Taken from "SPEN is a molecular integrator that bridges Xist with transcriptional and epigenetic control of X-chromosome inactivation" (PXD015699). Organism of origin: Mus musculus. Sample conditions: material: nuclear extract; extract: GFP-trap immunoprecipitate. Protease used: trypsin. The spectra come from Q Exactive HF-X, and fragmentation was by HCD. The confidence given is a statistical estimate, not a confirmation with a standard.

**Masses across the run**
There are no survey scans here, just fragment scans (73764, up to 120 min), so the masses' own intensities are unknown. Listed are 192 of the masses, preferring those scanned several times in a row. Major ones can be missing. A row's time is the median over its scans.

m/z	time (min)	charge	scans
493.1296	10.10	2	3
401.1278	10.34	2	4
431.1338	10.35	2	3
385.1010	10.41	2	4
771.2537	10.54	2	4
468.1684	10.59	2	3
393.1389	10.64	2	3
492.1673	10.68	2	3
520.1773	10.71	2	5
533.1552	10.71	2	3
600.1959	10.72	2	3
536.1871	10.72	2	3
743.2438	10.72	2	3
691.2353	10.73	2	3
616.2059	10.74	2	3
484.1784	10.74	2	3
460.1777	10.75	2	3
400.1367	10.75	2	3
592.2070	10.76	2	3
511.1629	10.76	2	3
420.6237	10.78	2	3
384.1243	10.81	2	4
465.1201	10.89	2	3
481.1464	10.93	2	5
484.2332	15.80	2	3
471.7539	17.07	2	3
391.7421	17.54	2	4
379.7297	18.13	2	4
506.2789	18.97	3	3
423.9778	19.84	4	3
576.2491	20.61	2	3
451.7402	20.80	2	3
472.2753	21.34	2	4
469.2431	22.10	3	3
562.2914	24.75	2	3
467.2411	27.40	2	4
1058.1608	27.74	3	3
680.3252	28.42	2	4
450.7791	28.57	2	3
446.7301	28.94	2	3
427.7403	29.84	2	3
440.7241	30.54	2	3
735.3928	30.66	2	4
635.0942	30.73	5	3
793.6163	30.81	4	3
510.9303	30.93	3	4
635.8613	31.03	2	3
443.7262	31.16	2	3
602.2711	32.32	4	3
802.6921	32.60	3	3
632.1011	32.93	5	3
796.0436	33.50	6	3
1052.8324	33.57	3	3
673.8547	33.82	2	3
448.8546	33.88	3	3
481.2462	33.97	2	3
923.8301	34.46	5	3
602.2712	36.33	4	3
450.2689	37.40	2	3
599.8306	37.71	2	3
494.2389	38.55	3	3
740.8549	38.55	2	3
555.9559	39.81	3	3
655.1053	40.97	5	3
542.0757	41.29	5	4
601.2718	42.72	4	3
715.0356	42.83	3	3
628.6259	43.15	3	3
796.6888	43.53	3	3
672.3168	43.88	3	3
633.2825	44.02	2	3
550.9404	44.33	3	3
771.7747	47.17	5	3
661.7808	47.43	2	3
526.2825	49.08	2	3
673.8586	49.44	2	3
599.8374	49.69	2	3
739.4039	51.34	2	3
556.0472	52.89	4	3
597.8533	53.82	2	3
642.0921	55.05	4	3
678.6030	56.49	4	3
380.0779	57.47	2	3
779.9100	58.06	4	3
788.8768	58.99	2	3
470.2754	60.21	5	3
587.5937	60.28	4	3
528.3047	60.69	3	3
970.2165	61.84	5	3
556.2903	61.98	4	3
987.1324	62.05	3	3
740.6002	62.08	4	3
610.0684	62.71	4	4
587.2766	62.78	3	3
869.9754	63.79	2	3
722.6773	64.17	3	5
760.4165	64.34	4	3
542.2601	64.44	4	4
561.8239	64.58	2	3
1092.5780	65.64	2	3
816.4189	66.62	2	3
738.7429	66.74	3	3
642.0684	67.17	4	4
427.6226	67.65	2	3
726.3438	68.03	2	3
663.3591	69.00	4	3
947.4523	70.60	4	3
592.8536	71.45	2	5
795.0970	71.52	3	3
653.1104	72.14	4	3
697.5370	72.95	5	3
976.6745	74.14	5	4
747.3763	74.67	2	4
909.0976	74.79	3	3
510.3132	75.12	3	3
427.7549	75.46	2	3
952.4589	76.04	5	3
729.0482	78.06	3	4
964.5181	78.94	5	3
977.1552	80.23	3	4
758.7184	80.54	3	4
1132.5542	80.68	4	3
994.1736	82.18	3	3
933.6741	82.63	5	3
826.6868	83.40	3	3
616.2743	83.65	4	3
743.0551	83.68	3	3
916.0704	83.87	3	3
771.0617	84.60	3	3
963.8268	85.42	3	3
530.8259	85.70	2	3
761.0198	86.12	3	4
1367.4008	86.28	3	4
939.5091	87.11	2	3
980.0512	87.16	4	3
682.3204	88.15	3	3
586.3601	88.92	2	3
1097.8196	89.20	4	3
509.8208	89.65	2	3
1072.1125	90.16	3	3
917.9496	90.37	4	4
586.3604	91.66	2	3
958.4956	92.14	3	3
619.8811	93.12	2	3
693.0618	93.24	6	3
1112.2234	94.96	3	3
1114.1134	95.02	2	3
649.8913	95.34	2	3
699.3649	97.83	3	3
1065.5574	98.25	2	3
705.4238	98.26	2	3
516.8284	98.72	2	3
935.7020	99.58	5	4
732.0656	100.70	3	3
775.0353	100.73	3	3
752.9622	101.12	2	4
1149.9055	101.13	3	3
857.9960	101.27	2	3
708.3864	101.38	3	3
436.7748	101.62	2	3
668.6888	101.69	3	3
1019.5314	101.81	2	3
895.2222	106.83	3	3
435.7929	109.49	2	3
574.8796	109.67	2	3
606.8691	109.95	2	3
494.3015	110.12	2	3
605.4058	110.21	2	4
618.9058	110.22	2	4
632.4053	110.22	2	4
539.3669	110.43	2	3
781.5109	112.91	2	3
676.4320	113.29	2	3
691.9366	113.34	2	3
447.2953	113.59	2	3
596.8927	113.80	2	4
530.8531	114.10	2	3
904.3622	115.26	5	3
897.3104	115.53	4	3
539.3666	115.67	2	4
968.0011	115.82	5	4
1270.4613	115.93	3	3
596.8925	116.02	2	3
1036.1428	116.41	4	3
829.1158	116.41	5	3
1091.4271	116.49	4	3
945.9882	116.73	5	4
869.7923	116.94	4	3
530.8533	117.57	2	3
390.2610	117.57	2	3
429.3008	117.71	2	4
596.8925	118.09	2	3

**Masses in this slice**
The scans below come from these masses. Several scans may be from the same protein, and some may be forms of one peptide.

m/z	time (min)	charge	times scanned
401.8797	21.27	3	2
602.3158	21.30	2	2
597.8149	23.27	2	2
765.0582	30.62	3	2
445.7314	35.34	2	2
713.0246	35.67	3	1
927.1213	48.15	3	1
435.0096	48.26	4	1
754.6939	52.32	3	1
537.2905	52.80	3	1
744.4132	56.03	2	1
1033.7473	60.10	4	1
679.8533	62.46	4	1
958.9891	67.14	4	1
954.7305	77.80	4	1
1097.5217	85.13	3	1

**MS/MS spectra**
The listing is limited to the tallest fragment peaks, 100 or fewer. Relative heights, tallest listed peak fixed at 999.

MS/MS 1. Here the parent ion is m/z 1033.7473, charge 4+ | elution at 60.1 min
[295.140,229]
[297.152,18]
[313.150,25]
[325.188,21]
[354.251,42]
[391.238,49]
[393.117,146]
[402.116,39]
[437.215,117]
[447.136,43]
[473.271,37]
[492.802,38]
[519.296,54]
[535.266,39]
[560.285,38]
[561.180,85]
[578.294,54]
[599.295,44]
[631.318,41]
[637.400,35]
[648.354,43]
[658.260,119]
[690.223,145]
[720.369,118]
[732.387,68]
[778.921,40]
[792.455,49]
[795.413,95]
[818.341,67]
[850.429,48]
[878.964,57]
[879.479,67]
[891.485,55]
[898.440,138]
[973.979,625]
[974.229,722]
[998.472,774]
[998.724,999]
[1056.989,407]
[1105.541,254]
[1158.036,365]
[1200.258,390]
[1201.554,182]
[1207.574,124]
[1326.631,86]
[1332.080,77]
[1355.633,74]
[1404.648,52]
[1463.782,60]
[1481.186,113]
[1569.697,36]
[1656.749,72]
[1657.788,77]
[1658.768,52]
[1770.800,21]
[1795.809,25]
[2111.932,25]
Match: not identified

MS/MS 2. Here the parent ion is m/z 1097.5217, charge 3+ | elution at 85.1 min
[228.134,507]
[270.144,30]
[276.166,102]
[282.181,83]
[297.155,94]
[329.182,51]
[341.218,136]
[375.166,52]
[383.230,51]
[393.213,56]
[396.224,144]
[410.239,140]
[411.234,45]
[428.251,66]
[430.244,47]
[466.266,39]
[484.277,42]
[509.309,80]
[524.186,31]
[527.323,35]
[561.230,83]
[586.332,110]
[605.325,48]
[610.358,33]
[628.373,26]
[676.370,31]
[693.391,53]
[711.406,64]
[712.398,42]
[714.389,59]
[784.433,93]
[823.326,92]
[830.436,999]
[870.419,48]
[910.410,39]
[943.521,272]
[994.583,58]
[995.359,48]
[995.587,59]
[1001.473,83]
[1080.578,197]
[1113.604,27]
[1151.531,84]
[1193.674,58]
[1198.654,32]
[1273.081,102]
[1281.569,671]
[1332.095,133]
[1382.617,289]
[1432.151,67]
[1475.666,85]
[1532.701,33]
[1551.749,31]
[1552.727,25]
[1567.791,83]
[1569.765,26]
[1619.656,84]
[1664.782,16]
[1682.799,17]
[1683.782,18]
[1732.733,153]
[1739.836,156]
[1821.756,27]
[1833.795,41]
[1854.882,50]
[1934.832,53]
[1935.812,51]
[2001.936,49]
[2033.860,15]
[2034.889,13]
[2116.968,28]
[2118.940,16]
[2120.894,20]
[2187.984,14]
Match: LNLSVTTPYNADFDGDEMNLHLPQSLETR - 0.99
From: DNA-directed RNA polymerase II subunit RPB1 (Polr2a, P08775)
Fragment assignments: y2 276.17, y5 605.33, y7 830.44, y8 943.52, y9 1080.58, y10 1193.67, y13 1567.79, y14 1682.80, y15 1739.84, y15++ 870.42, y16 1854.88, y17 2001.94, y17++ 1001.47, y18 2116.97, y19 2187.98, y20++ 1151.53, y22++ 1281.57, y23++ 1332.10, y24++ 1382.62, y25++ 1432.15, y26++ 1475.67, b2 228.13, b3 341.22, b4 428.25, b5 527.32, b6 628.37, b14 1551.75, y14-H2O 1664.78, y22-NH3++ 1273.08, b4-H2O 410.24, b5-H2O 509.31, b6-H2O 610.36, b7-H2O 711.41, b7-NH3 712.40, internal QSL 329.18, internal PYN 375.17, internal PYNAD 561.23

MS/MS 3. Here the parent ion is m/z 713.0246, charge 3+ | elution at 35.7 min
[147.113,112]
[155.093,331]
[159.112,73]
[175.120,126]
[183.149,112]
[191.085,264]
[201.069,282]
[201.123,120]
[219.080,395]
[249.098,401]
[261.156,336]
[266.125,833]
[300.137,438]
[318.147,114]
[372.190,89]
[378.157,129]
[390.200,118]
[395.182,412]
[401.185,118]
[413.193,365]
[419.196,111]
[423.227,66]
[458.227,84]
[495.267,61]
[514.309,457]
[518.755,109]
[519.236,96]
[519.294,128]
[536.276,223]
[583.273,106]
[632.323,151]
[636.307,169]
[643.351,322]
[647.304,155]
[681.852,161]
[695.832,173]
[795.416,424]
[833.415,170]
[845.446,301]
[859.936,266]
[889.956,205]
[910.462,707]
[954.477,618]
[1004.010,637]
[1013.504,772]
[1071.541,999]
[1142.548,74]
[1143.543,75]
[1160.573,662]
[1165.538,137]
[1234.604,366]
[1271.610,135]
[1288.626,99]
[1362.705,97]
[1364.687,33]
Match: MSVTEGGIKYPETTEGGRPK - 0.99
From: DNA-directed RNA polymerase II subunit RPB1 (Polr2a, P08775)
Fragment assignments: y1 147.11, y5 514.31, y6 643.35, y8 845.45, y8++ 423.23, y10 1071.54, y10++ 536.28, y11 1234.60, y12 1362.71, y12++ 681.85, y15++ 795.42, y16++ 859.94, y17++ 910.46, b2 219.08, b3 318.15, b4 419.20, b2-H2O 201.07, b3-H2O 300.14, b4-H2O 401.19, a2 191.09, internal VT 201.12

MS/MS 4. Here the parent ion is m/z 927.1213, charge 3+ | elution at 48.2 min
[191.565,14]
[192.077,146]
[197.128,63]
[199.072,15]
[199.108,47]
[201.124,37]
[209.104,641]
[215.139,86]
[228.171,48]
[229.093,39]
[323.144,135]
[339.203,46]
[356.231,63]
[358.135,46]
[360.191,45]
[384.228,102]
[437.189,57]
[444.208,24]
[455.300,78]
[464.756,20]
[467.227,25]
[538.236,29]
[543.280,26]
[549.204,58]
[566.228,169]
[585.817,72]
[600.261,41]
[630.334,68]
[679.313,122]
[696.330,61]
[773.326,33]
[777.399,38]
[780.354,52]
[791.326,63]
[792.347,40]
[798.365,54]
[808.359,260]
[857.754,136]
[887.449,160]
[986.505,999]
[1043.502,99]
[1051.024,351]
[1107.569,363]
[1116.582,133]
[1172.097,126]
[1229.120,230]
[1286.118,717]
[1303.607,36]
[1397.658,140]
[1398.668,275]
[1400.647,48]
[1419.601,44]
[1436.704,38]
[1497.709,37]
Match: AHNNELEPTPGNTLRQTFENQVNR - 0.90
From: DNA-directed RNA polymerase II subunit RPB1 (Polr2a, P08775)
Fragment assignments: y5 630.33, y15++ 887.45, y17++ 986.51, y18++ 1051.02, y19++ 1107.57, y20++ 1172.10, y21++ 1229.12, y22++ 1286.12, y22+++ 857.75, b2 209.10, b3 323.14, b4 437.19, b5 566.23, b6 679.31, b7 808.36, b5-NH3 549.20, b7-NH3 791.33, b8-H2O++ 444.21, a5 538.24, internal TL-H2O 197.13, internal PT 199.11, internal TL 215.14, internal NN 229.09, internal NNE 358.14, internal PTPGN 467.23

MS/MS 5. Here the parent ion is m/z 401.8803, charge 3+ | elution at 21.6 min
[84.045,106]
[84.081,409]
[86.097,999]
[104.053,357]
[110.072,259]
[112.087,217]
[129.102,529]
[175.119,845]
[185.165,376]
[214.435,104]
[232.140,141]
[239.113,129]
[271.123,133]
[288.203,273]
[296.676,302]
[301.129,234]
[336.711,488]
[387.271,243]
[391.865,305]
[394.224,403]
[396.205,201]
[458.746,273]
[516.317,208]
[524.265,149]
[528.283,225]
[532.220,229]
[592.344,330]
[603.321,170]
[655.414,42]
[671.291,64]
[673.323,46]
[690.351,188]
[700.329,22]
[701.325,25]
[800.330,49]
Match: MREDREVLR - 0.99
From: DNA-directed RNA polymerase II subunit RPB1 (Polr2a, P08775)
Fragment assignments: y1 175.12, y2 288.20, y3 387.27, y4 516.32, y5++ 336.71, y6++ 394.22, y7++ 458.75, b4 532.22, y8-NH3++ 528.28, b2-NH3 271.12, b5-NH3 671.29, b6-NH3 800.33, parent-NH3+++ 396.21, imm(E-H2O) 84.05, imm(L/I) 86.10, imm(M) 104.05, imm(R-NH3) 112.09

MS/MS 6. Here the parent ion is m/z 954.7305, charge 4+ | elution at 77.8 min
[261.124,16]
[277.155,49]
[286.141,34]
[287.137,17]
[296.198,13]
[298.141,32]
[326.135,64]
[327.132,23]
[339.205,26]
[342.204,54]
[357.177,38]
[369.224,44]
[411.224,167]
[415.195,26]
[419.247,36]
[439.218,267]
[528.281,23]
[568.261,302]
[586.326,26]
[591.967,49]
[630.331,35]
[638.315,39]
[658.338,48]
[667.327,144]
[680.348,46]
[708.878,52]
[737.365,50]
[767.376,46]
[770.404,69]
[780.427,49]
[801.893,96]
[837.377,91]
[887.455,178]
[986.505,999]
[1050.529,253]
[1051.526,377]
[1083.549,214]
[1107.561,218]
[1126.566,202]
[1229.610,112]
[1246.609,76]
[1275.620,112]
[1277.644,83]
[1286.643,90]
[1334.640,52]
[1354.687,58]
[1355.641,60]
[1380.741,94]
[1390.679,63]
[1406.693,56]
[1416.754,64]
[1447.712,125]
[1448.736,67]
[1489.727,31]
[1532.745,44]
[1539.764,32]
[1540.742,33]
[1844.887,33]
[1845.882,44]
Relative to scan 4, the neutral mass is about 1036.55 Da heavier. Shared peaks include that scan's y5, y15++, y17++ and y19++. Shifted by that mass: scan 4's b7 to 1844.89 (b16 here).
Match: (pyro)-QDVIEVIEKAHNNELEPTPGNTLRQTFENQVNR - 0.90
From: DNA-directed RNA polymerase II subunit RPB1 (Polr2a, P08775)
Fragment assignments: y5 630.33, y15++ 887.46, y15+++ 591.97, y17++ 986.51, y19++ 1107.56, y27+++ 1050.53, y28+++ 1083.55, y29+++ 1126.57, b3 326.14, b4 439.22, b5 568.26, b6 667.33, b12++ 680.35, b13++ 737.37, b14++ 801.89, b16 1844.89, a3 298.14, a4 411.22, internal VIE 342.20, internal NEL 357.18, b16 iso1 1845.88

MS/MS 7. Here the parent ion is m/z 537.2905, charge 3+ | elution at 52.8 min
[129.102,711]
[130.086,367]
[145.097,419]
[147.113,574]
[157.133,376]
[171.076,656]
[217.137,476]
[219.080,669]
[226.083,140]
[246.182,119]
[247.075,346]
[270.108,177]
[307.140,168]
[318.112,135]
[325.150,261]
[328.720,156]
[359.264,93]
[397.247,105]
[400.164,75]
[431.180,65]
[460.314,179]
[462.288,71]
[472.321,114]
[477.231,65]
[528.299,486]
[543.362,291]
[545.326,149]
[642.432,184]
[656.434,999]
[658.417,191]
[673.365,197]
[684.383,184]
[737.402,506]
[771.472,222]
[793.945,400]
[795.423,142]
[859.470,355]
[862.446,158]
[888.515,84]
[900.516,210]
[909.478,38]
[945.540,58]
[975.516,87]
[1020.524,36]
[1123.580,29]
Match: NQDDLTHKLADIVK - 0.99
From: DNA-directed RNA polymerase II subunit RPB1 (Polr2a, P08775)
Fragment assignments: y1 147.11, y2 246.18, y3 359.26, y5 545.33, y6 658.42, y8++ 462.29, y12++ 684.38, y1-H2O 129.10, y1-NH3 130.09, y5-NH3 528.30, b2-NH3 226.08
Probable co-eluting peptide: TAEEVAALIR [z=2] - b4 431.18, y5 543.36, y6 642.43, y7 771.47, y8 900.52

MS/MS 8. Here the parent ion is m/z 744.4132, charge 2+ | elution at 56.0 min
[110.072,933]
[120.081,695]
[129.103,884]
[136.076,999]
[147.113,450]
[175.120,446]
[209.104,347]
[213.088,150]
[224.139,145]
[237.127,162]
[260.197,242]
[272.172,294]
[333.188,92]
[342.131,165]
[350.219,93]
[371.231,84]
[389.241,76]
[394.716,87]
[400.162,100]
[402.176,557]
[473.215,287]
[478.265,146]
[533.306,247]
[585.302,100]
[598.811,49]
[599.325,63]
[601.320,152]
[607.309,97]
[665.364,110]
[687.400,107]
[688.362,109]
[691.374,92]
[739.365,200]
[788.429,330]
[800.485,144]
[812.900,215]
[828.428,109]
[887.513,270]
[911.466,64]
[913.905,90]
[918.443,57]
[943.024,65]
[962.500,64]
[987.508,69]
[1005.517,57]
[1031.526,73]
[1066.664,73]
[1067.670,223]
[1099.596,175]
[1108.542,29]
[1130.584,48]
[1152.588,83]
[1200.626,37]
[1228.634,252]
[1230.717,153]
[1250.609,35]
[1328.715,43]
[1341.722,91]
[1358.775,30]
Match: RVQFGVLSPDELK - 0.99
From: DNA-directed RNA polymerase II subunit RPB1 (Polr2a, P08775)
Fragment assignments: y1 147.11, y2 260.20, y3 389.24, y5 601.32, y6 688.36, b6 687.40, b7 800.49, b8 887.51, b10 1099.60, b11 1228.63, b12 1341.72, y1-H2O 129.10, y3-H2O 371.23, internal PDE 342.13, imm(F) 120.08

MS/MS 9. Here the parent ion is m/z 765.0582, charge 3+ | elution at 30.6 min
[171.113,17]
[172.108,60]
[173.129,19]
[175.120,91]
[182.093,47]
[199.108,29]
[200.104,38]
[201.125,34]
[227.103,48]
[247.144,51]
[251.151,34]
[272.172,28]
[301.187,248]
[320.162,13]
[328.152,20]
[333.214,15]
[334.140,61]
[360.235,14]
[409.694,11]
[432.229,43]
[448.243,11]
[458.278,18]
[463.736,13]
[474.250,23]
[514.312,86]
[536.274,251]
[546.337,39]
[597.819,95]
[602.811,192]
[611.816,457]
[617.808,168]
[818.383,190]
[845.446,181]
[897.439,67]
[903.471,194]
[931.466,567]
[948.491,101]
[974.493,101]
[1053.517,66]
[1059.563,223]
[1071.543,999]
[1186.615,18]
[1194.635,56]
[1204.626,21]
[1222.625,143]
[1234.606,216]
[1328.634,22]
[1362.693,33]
Relative to scan 3, this peptide measures about 156.10 Da heavier. The peaks in common include that scan's y5, y8, y10, y10++, y11 and y12. Shifted by that mass: scan 3's b3 to 474.25 (b4 here).
Match: RMSVTEGGIKYPETTEGGRPK - 0.90
From: DNA-directed RNA polymerase II subunit RPB1 (Polr2a, P08775)
Fragment assignments: y5 514.31, y8 845.45, y9 974.49, y10 1071.54, y10++ 536.27, y11 1234.61, y11++ 617.81, y12 1362.69, b4 474.25, b8 818.38, b8++ 409.69, b9 931.47, b10 1059.56, b11 1222.63, b11++ 611.82, b11-H2O++ 602.81, a9 903.47, a11 1194.64, internal GI 171.11, internal VT-CO 173.13, internal PE-CO 199.11, internal VT 201.13, internal PE 227.10, internal PET 328.15

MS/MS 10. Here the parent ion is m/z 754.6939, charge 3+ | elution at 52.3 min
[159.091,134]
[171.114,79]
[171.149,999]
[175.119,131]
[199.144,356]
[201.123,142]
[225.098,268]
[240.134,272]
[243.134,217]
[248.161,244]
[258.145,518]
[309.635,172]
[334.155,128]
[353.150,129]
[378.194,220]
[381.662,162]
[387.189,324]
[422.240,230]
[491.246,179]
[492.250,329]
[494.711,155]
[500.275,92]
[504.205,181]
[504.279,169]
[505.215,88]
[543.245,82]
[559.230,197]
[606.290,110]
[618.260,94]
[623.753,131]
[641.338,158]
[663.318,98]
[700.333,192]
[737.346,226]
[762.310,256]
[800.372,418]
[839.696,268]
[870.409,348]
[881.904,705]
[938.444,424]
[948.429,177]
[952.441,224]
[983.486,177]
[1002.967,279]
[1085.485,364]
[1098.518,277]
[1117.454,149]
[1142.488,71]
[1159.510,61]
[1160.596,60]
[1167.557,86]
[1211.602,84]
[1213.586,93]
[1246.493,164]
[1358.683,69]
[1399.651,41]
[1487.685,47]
Match: SGLELYAEWKHVNEDSQEK - 0.99
From: DNA-directed RNA polymerase II subunit RPB1 (Polr2a, P08775)
Fragment assignments: y4 491.25, y8 948.43, y9 1085.49, y9++ 543.25, y10 1213.59, y11 1399.65, y11++ 700.33, y13++ 800.37, y14++ 881.90, y15++ 938.44, y16++ 1002.97, b3 258.15, b4 387.19, b5 500.28, b3-H2O 240.13, imm(W) 159.09

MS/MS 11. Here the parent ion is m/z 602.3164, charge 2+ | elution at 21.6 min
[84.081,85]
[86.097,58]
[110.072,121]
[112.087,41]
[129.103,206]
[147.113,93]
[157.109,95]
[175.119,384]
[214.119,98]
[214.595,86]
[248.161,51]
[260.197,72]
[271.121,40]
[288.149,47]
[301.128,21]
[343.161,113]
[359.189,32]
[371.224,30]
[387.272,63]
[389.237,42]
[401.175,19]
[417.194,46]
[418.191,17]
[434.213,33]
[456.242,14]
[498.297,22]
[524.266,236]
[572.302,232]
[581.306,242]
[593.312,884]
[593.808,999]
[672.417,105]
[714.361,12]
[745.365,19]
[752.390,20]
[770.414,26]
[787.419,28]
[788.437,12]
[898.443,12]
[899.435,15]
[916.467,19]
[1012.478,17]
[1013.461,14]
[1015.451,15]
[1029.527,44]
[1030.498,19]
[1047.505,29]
Match: MREDREVLR - 0.90
From: DNA-directed RNA polymerase II subunit RPB1 (Polr2a, P08775)
Fragment assignments: y1 175.12, y3 387.27, y5 672.42, b2 288.15, b3 417.19, y1-H2O 157.11, y6-NH3 770.41, b2-NH3 271.12, parent-H2O++ 593.31, parent-NH3++ 593.81, internal RED 401.18, imm(L/I) 86.10, imm(R-NH3) 112.09

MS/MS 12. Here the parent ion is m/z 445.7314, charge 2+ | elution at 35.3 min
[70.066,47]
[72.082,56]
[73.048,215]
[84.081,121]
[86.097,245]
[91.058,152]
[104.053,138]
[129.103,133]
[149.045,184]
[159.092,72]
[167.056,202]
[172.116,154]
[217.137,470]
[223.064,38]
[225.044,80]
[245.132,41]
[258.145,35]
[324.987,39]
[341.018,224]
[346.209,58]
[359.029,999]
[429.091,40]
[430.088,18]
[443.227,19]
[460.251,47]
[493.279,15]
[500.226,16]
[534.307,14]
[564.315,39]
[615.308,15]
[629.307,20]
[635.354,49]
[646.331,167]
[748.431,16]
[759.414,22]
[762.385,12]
Match: MIWNAQK - 0.99
From: DNA-directed RNA polymerase II subunit RPB1 (Polr2a, P08775)
Fragment assignments: y3 346.21, y4 460.25, y5 646.33, y6 759.41, b2 245.13, y1-H2O 129.10, y2-NH3 258.15, y4-NH3 443.23, y5-NH3 629.31, a2 217.14, internal WNAQ 500.23, imm(K-NH3) 84.08, imm(L/I) 86.10, imm(M) 104.05, imm(W) 159.09
Probable co-eluting peptide: AALAAAQFK [z=2] - y4 493.28, y5 564.32, y6 635.35, y7 748.43

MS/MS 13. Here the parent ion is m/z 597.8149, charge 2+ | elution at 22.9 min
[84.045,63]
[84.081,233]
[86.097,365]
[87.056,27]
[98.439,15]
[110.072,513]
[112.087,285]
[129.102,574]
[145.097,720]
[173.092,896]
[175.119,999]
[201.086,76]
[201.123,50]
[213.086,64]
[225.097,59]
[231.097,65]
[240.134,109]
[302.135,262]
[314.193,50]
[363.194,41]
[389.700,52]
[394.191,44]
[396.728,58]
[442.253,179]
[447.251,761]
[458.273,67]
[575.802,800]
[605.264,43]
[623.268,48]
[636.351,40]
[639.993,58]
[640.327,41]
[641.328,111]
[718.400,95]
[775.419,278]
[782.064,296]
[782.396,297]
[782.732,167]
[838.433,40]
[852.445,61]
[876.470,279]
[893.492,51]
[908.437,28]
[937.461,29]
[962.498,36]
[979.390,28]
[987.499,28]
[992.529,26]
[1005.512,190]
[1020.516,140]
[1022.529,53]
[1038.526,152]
Match: TAETGYIQRR - 0.99
From: DNA-directed RNA polymerase II subunit RPB1 (Polr2a, P08775)
Fragment assignments: y1 175.12, y6++ 396.73, y7 893.49, y7++ 447.25, b2 173.09, b3 302.14, b6 623.27, b9 1020.52, y2-NH3 314.19, y3-NH3 442.25, y5-NH3 718.40, y6-NH3 775.42, y7-NH3 876.47, y8-NH3 1005.51, a2 145.10, internal AE 201.09, internal ET-H2O 213.09, internal ET 231.10, imm(E-H2O) 84.05, imm(L/I) 86.10, imm(R-NH3) 112.09

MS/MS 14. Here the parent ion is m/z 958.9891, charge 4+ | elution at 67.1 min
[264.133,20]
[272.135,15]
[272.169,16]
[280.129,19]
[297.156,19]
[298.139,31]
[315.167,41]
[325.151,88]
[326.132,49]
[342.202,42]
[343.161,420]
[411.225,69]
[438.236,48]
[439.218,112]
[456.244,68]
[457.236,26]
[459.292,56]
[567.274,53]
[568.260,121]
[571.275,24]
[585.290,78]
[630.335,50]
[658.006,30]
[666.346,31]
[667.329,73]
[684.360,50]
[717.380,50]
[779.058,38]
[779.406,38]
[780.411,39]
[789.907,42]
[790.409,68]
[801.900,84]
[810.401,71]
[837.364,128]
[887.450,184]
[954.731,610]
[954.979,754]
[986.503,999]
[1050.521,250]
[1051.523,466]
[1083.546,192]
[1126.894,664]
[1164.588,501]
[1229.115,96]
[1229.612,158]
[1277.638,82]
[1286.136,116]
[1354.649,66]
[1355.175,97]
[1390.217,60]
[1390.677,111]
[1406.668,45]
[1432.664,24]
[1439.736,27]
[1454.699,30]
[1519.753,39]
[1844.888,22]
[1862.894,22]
Against scan 6, the neutral mass is about 17.03 Da heavier. The peaks in common include that scan's y5, y15++, y17++, y27+++ and y28+++. Shifted by that mass, divided by the ion's charge: scan 6's b3 to 343.16, b4 to 456.24, b5 to 585.29, b6 to 684.36, b14++ to 810.40.
Match: QDVIEVIEKAHNNELEPTPGNTLRQTFENQVNR - 0.90
From: DNA-directed RNA polymerase II subunit RPB1 (Polr2a, P08775)
Fragment assignments: y5 630.34, y15++ 887.45, y17++ 986.50, y17+++ 658.01, y21++ 1229.12, y22++ 1286.14, y23++ 1354.65, y27+++ 1050.52, y28+++ 1083.55, b3 343.16, b4 456.24, b5 585.29, b6 684.36, b14++ 810.40, b21++ 1164.59, y2-NH3 272.14, y22-NH3++ 1277.64, b3-H2O 325.15, b3-NH3 326.13, b4-H2O 438.24, b4-NH3 439.22, b5-H2O 567.27, b5-NH3 568.26, b6-H2O 666.35, b6-NH3 667.33, b7-NH3 780.41, b14-NH3++ 801.90, b16-NH3 1844.89, a3 315.17, parent-NH3++++ 954.73, internal VIE 342.20, parent-NH3++++ iso1 954.98, y21++ iso1 1229.61

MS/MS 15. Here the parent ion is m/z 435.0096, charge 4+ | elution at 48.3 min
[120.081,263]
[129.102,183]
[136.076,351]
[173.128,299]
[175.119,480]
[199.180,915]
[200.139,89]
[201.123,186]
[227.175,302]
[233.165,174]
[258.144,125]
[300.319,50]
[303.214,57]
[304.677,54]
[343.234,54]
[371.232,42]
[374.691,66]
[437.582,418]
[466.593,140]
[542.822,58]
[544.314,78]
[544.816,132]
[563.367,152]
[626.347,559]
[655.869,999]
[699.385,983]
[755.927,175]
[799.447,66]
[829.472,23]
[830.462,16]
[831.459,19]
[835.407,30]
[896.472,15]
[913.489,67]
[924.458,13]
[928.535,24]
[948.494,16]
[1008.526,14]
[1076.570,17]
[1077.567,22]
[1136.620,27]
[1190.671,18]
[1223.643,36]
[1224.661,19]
Match: ILLSPERVHEIFKR - 0.99
From: DNA-directed RNA polymerase II subunit RPB1 (Polr2a, P08775)
Fragment assignments: y1 175.12, y2 303.21, y4 563.37, y6 829.47, y7 928.54, y8++ 542.82, y10++ 655.87, y10+++ 437.58, y11++ 699.39, y11+++ 466.59, y12++ 755.93, b2 227.18, a2 199.18, internal LS-CO 173.13, internal LS 201.12, imm(F) 120.08

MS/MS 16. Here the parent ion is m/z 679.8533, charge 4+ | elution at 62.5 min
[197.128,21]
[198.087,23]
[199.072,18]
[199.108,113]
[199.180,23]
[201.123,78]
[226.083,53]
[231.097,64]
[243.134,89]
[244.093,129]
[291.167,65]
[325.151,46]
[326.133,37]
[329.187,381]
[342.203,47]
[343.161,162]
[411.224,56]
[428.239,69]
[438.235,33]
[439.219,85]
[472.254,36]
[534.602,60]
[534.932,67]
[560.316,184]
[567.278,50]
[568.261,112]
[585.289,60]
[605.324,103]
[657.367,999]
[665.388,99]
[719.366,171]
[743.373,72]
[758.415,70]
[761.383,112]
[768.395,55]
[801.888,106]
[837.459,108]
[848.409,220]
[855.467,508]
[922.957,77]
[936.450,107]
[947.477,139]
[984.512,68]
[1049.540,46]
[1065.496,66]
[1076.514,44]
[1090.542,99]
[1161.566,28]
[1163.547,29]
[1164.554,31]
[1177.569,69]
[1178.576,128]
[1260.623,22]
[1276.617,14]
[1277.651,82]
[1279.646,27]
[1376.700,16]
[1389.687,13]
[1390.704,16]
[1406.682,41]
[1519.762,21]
Relative to scan 14, this peptide measures about 1116.54 Da lighter. Recurring here: that scan's b3 and b5. Moved by the same mass, divided by the ion's charge: that scan's y15++ to 329.19 (y6++ here), y17++ to 428.24 (y8++ here).
Match: QDVIEVIEKAHNNELEPTPGNTLR - 0.90
From: DNA-directed RNA polymerase II subunit RPB1 (Polr2a, P08775)
Fragment assignments: y5 560.32, y6 657.37, y6++ 329.19, y7 758.42, y8 855.47, y8++ 428.24, y9 984.51, b2 244.09, b3 343.16, b5 585.29, y8-H2O 837.46, b2-H2O 226.08, b3-H2O 325.15, b3-NH3 326.13, b4-H2O 438.24, b4-NH3 439.22, b5-H2O 567.28, b5-NH3 568.26, b14-NH3++ 801.89, b16-NH3++ 922.96, internal PT 199.11, internal IE 243.13, internal VIE 342.20
Probable co-eluting peptide: EKGADFLVTEVENGGSLGSK [z=3] - y3 291.17, y7 605.32, y8 719.37, b7 761.38, y9 848.41, y10 947.48, y11 1076.51, b10 1090.54, y12 1177.57

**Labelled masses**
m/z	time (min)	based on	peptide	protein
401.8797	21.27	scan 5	MREDREVLR	Polr2a
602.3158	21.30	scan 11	MREDREVLR	Polr2a
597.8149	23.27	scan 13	TAETGYIQRR	Polr2a
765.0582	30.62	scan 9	RMSVTEGGIKYPETTEGGRPK	Polr2a
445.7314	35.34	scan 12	MIWNAQK	Polr2a
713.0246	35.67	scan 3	MSVTEGGIKYPETTEGGRPK	Polr2a
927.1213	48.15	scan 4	AHNNELEPTPGNTLRQTFENQVNR	Polr2a
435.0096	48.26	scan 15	ILLSPERVHEIFKR	Polr2a
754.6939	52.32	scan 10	SGLELYAEWKHVNEDSQEK	Polr2a
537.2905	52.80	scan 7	NQDDLTHKLADIVK	Polr2a
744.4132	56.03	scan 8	RVQFGVLSPDELK	Polr2a
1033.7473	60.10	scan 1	unknown	-
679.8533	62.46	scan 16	QDVIEVIEKAHNNELEPTPGNTLR	Polr2a
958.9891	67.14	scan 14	QDVIEVIEKAHNNELEPTPGNTLRQTFENQVNR	Polr2a
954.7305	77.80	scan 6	(pyro)-QDVIEVIEKAHNNELEPTPGNTLRQTFENQVNR	Polr2a
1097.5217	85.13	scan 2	LNLSVTTPYNADFDGDEMNLHLPQSLETR	Polr2a

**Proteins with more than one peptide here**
- Scans 2, 3, 4, 5, 6, 7, 8, 9, 10, 11, 12, 13, 14, 15 and 16: 13 peptides of DNA-directed RNA polymerase II subunit RPB1 (Polr2a, P08775). These scans cover residues 20-53, 194-212, 214-227, 272-285, 484-512, 711-743, 854-863, 959-967 and 986-992 of its 1970 residues.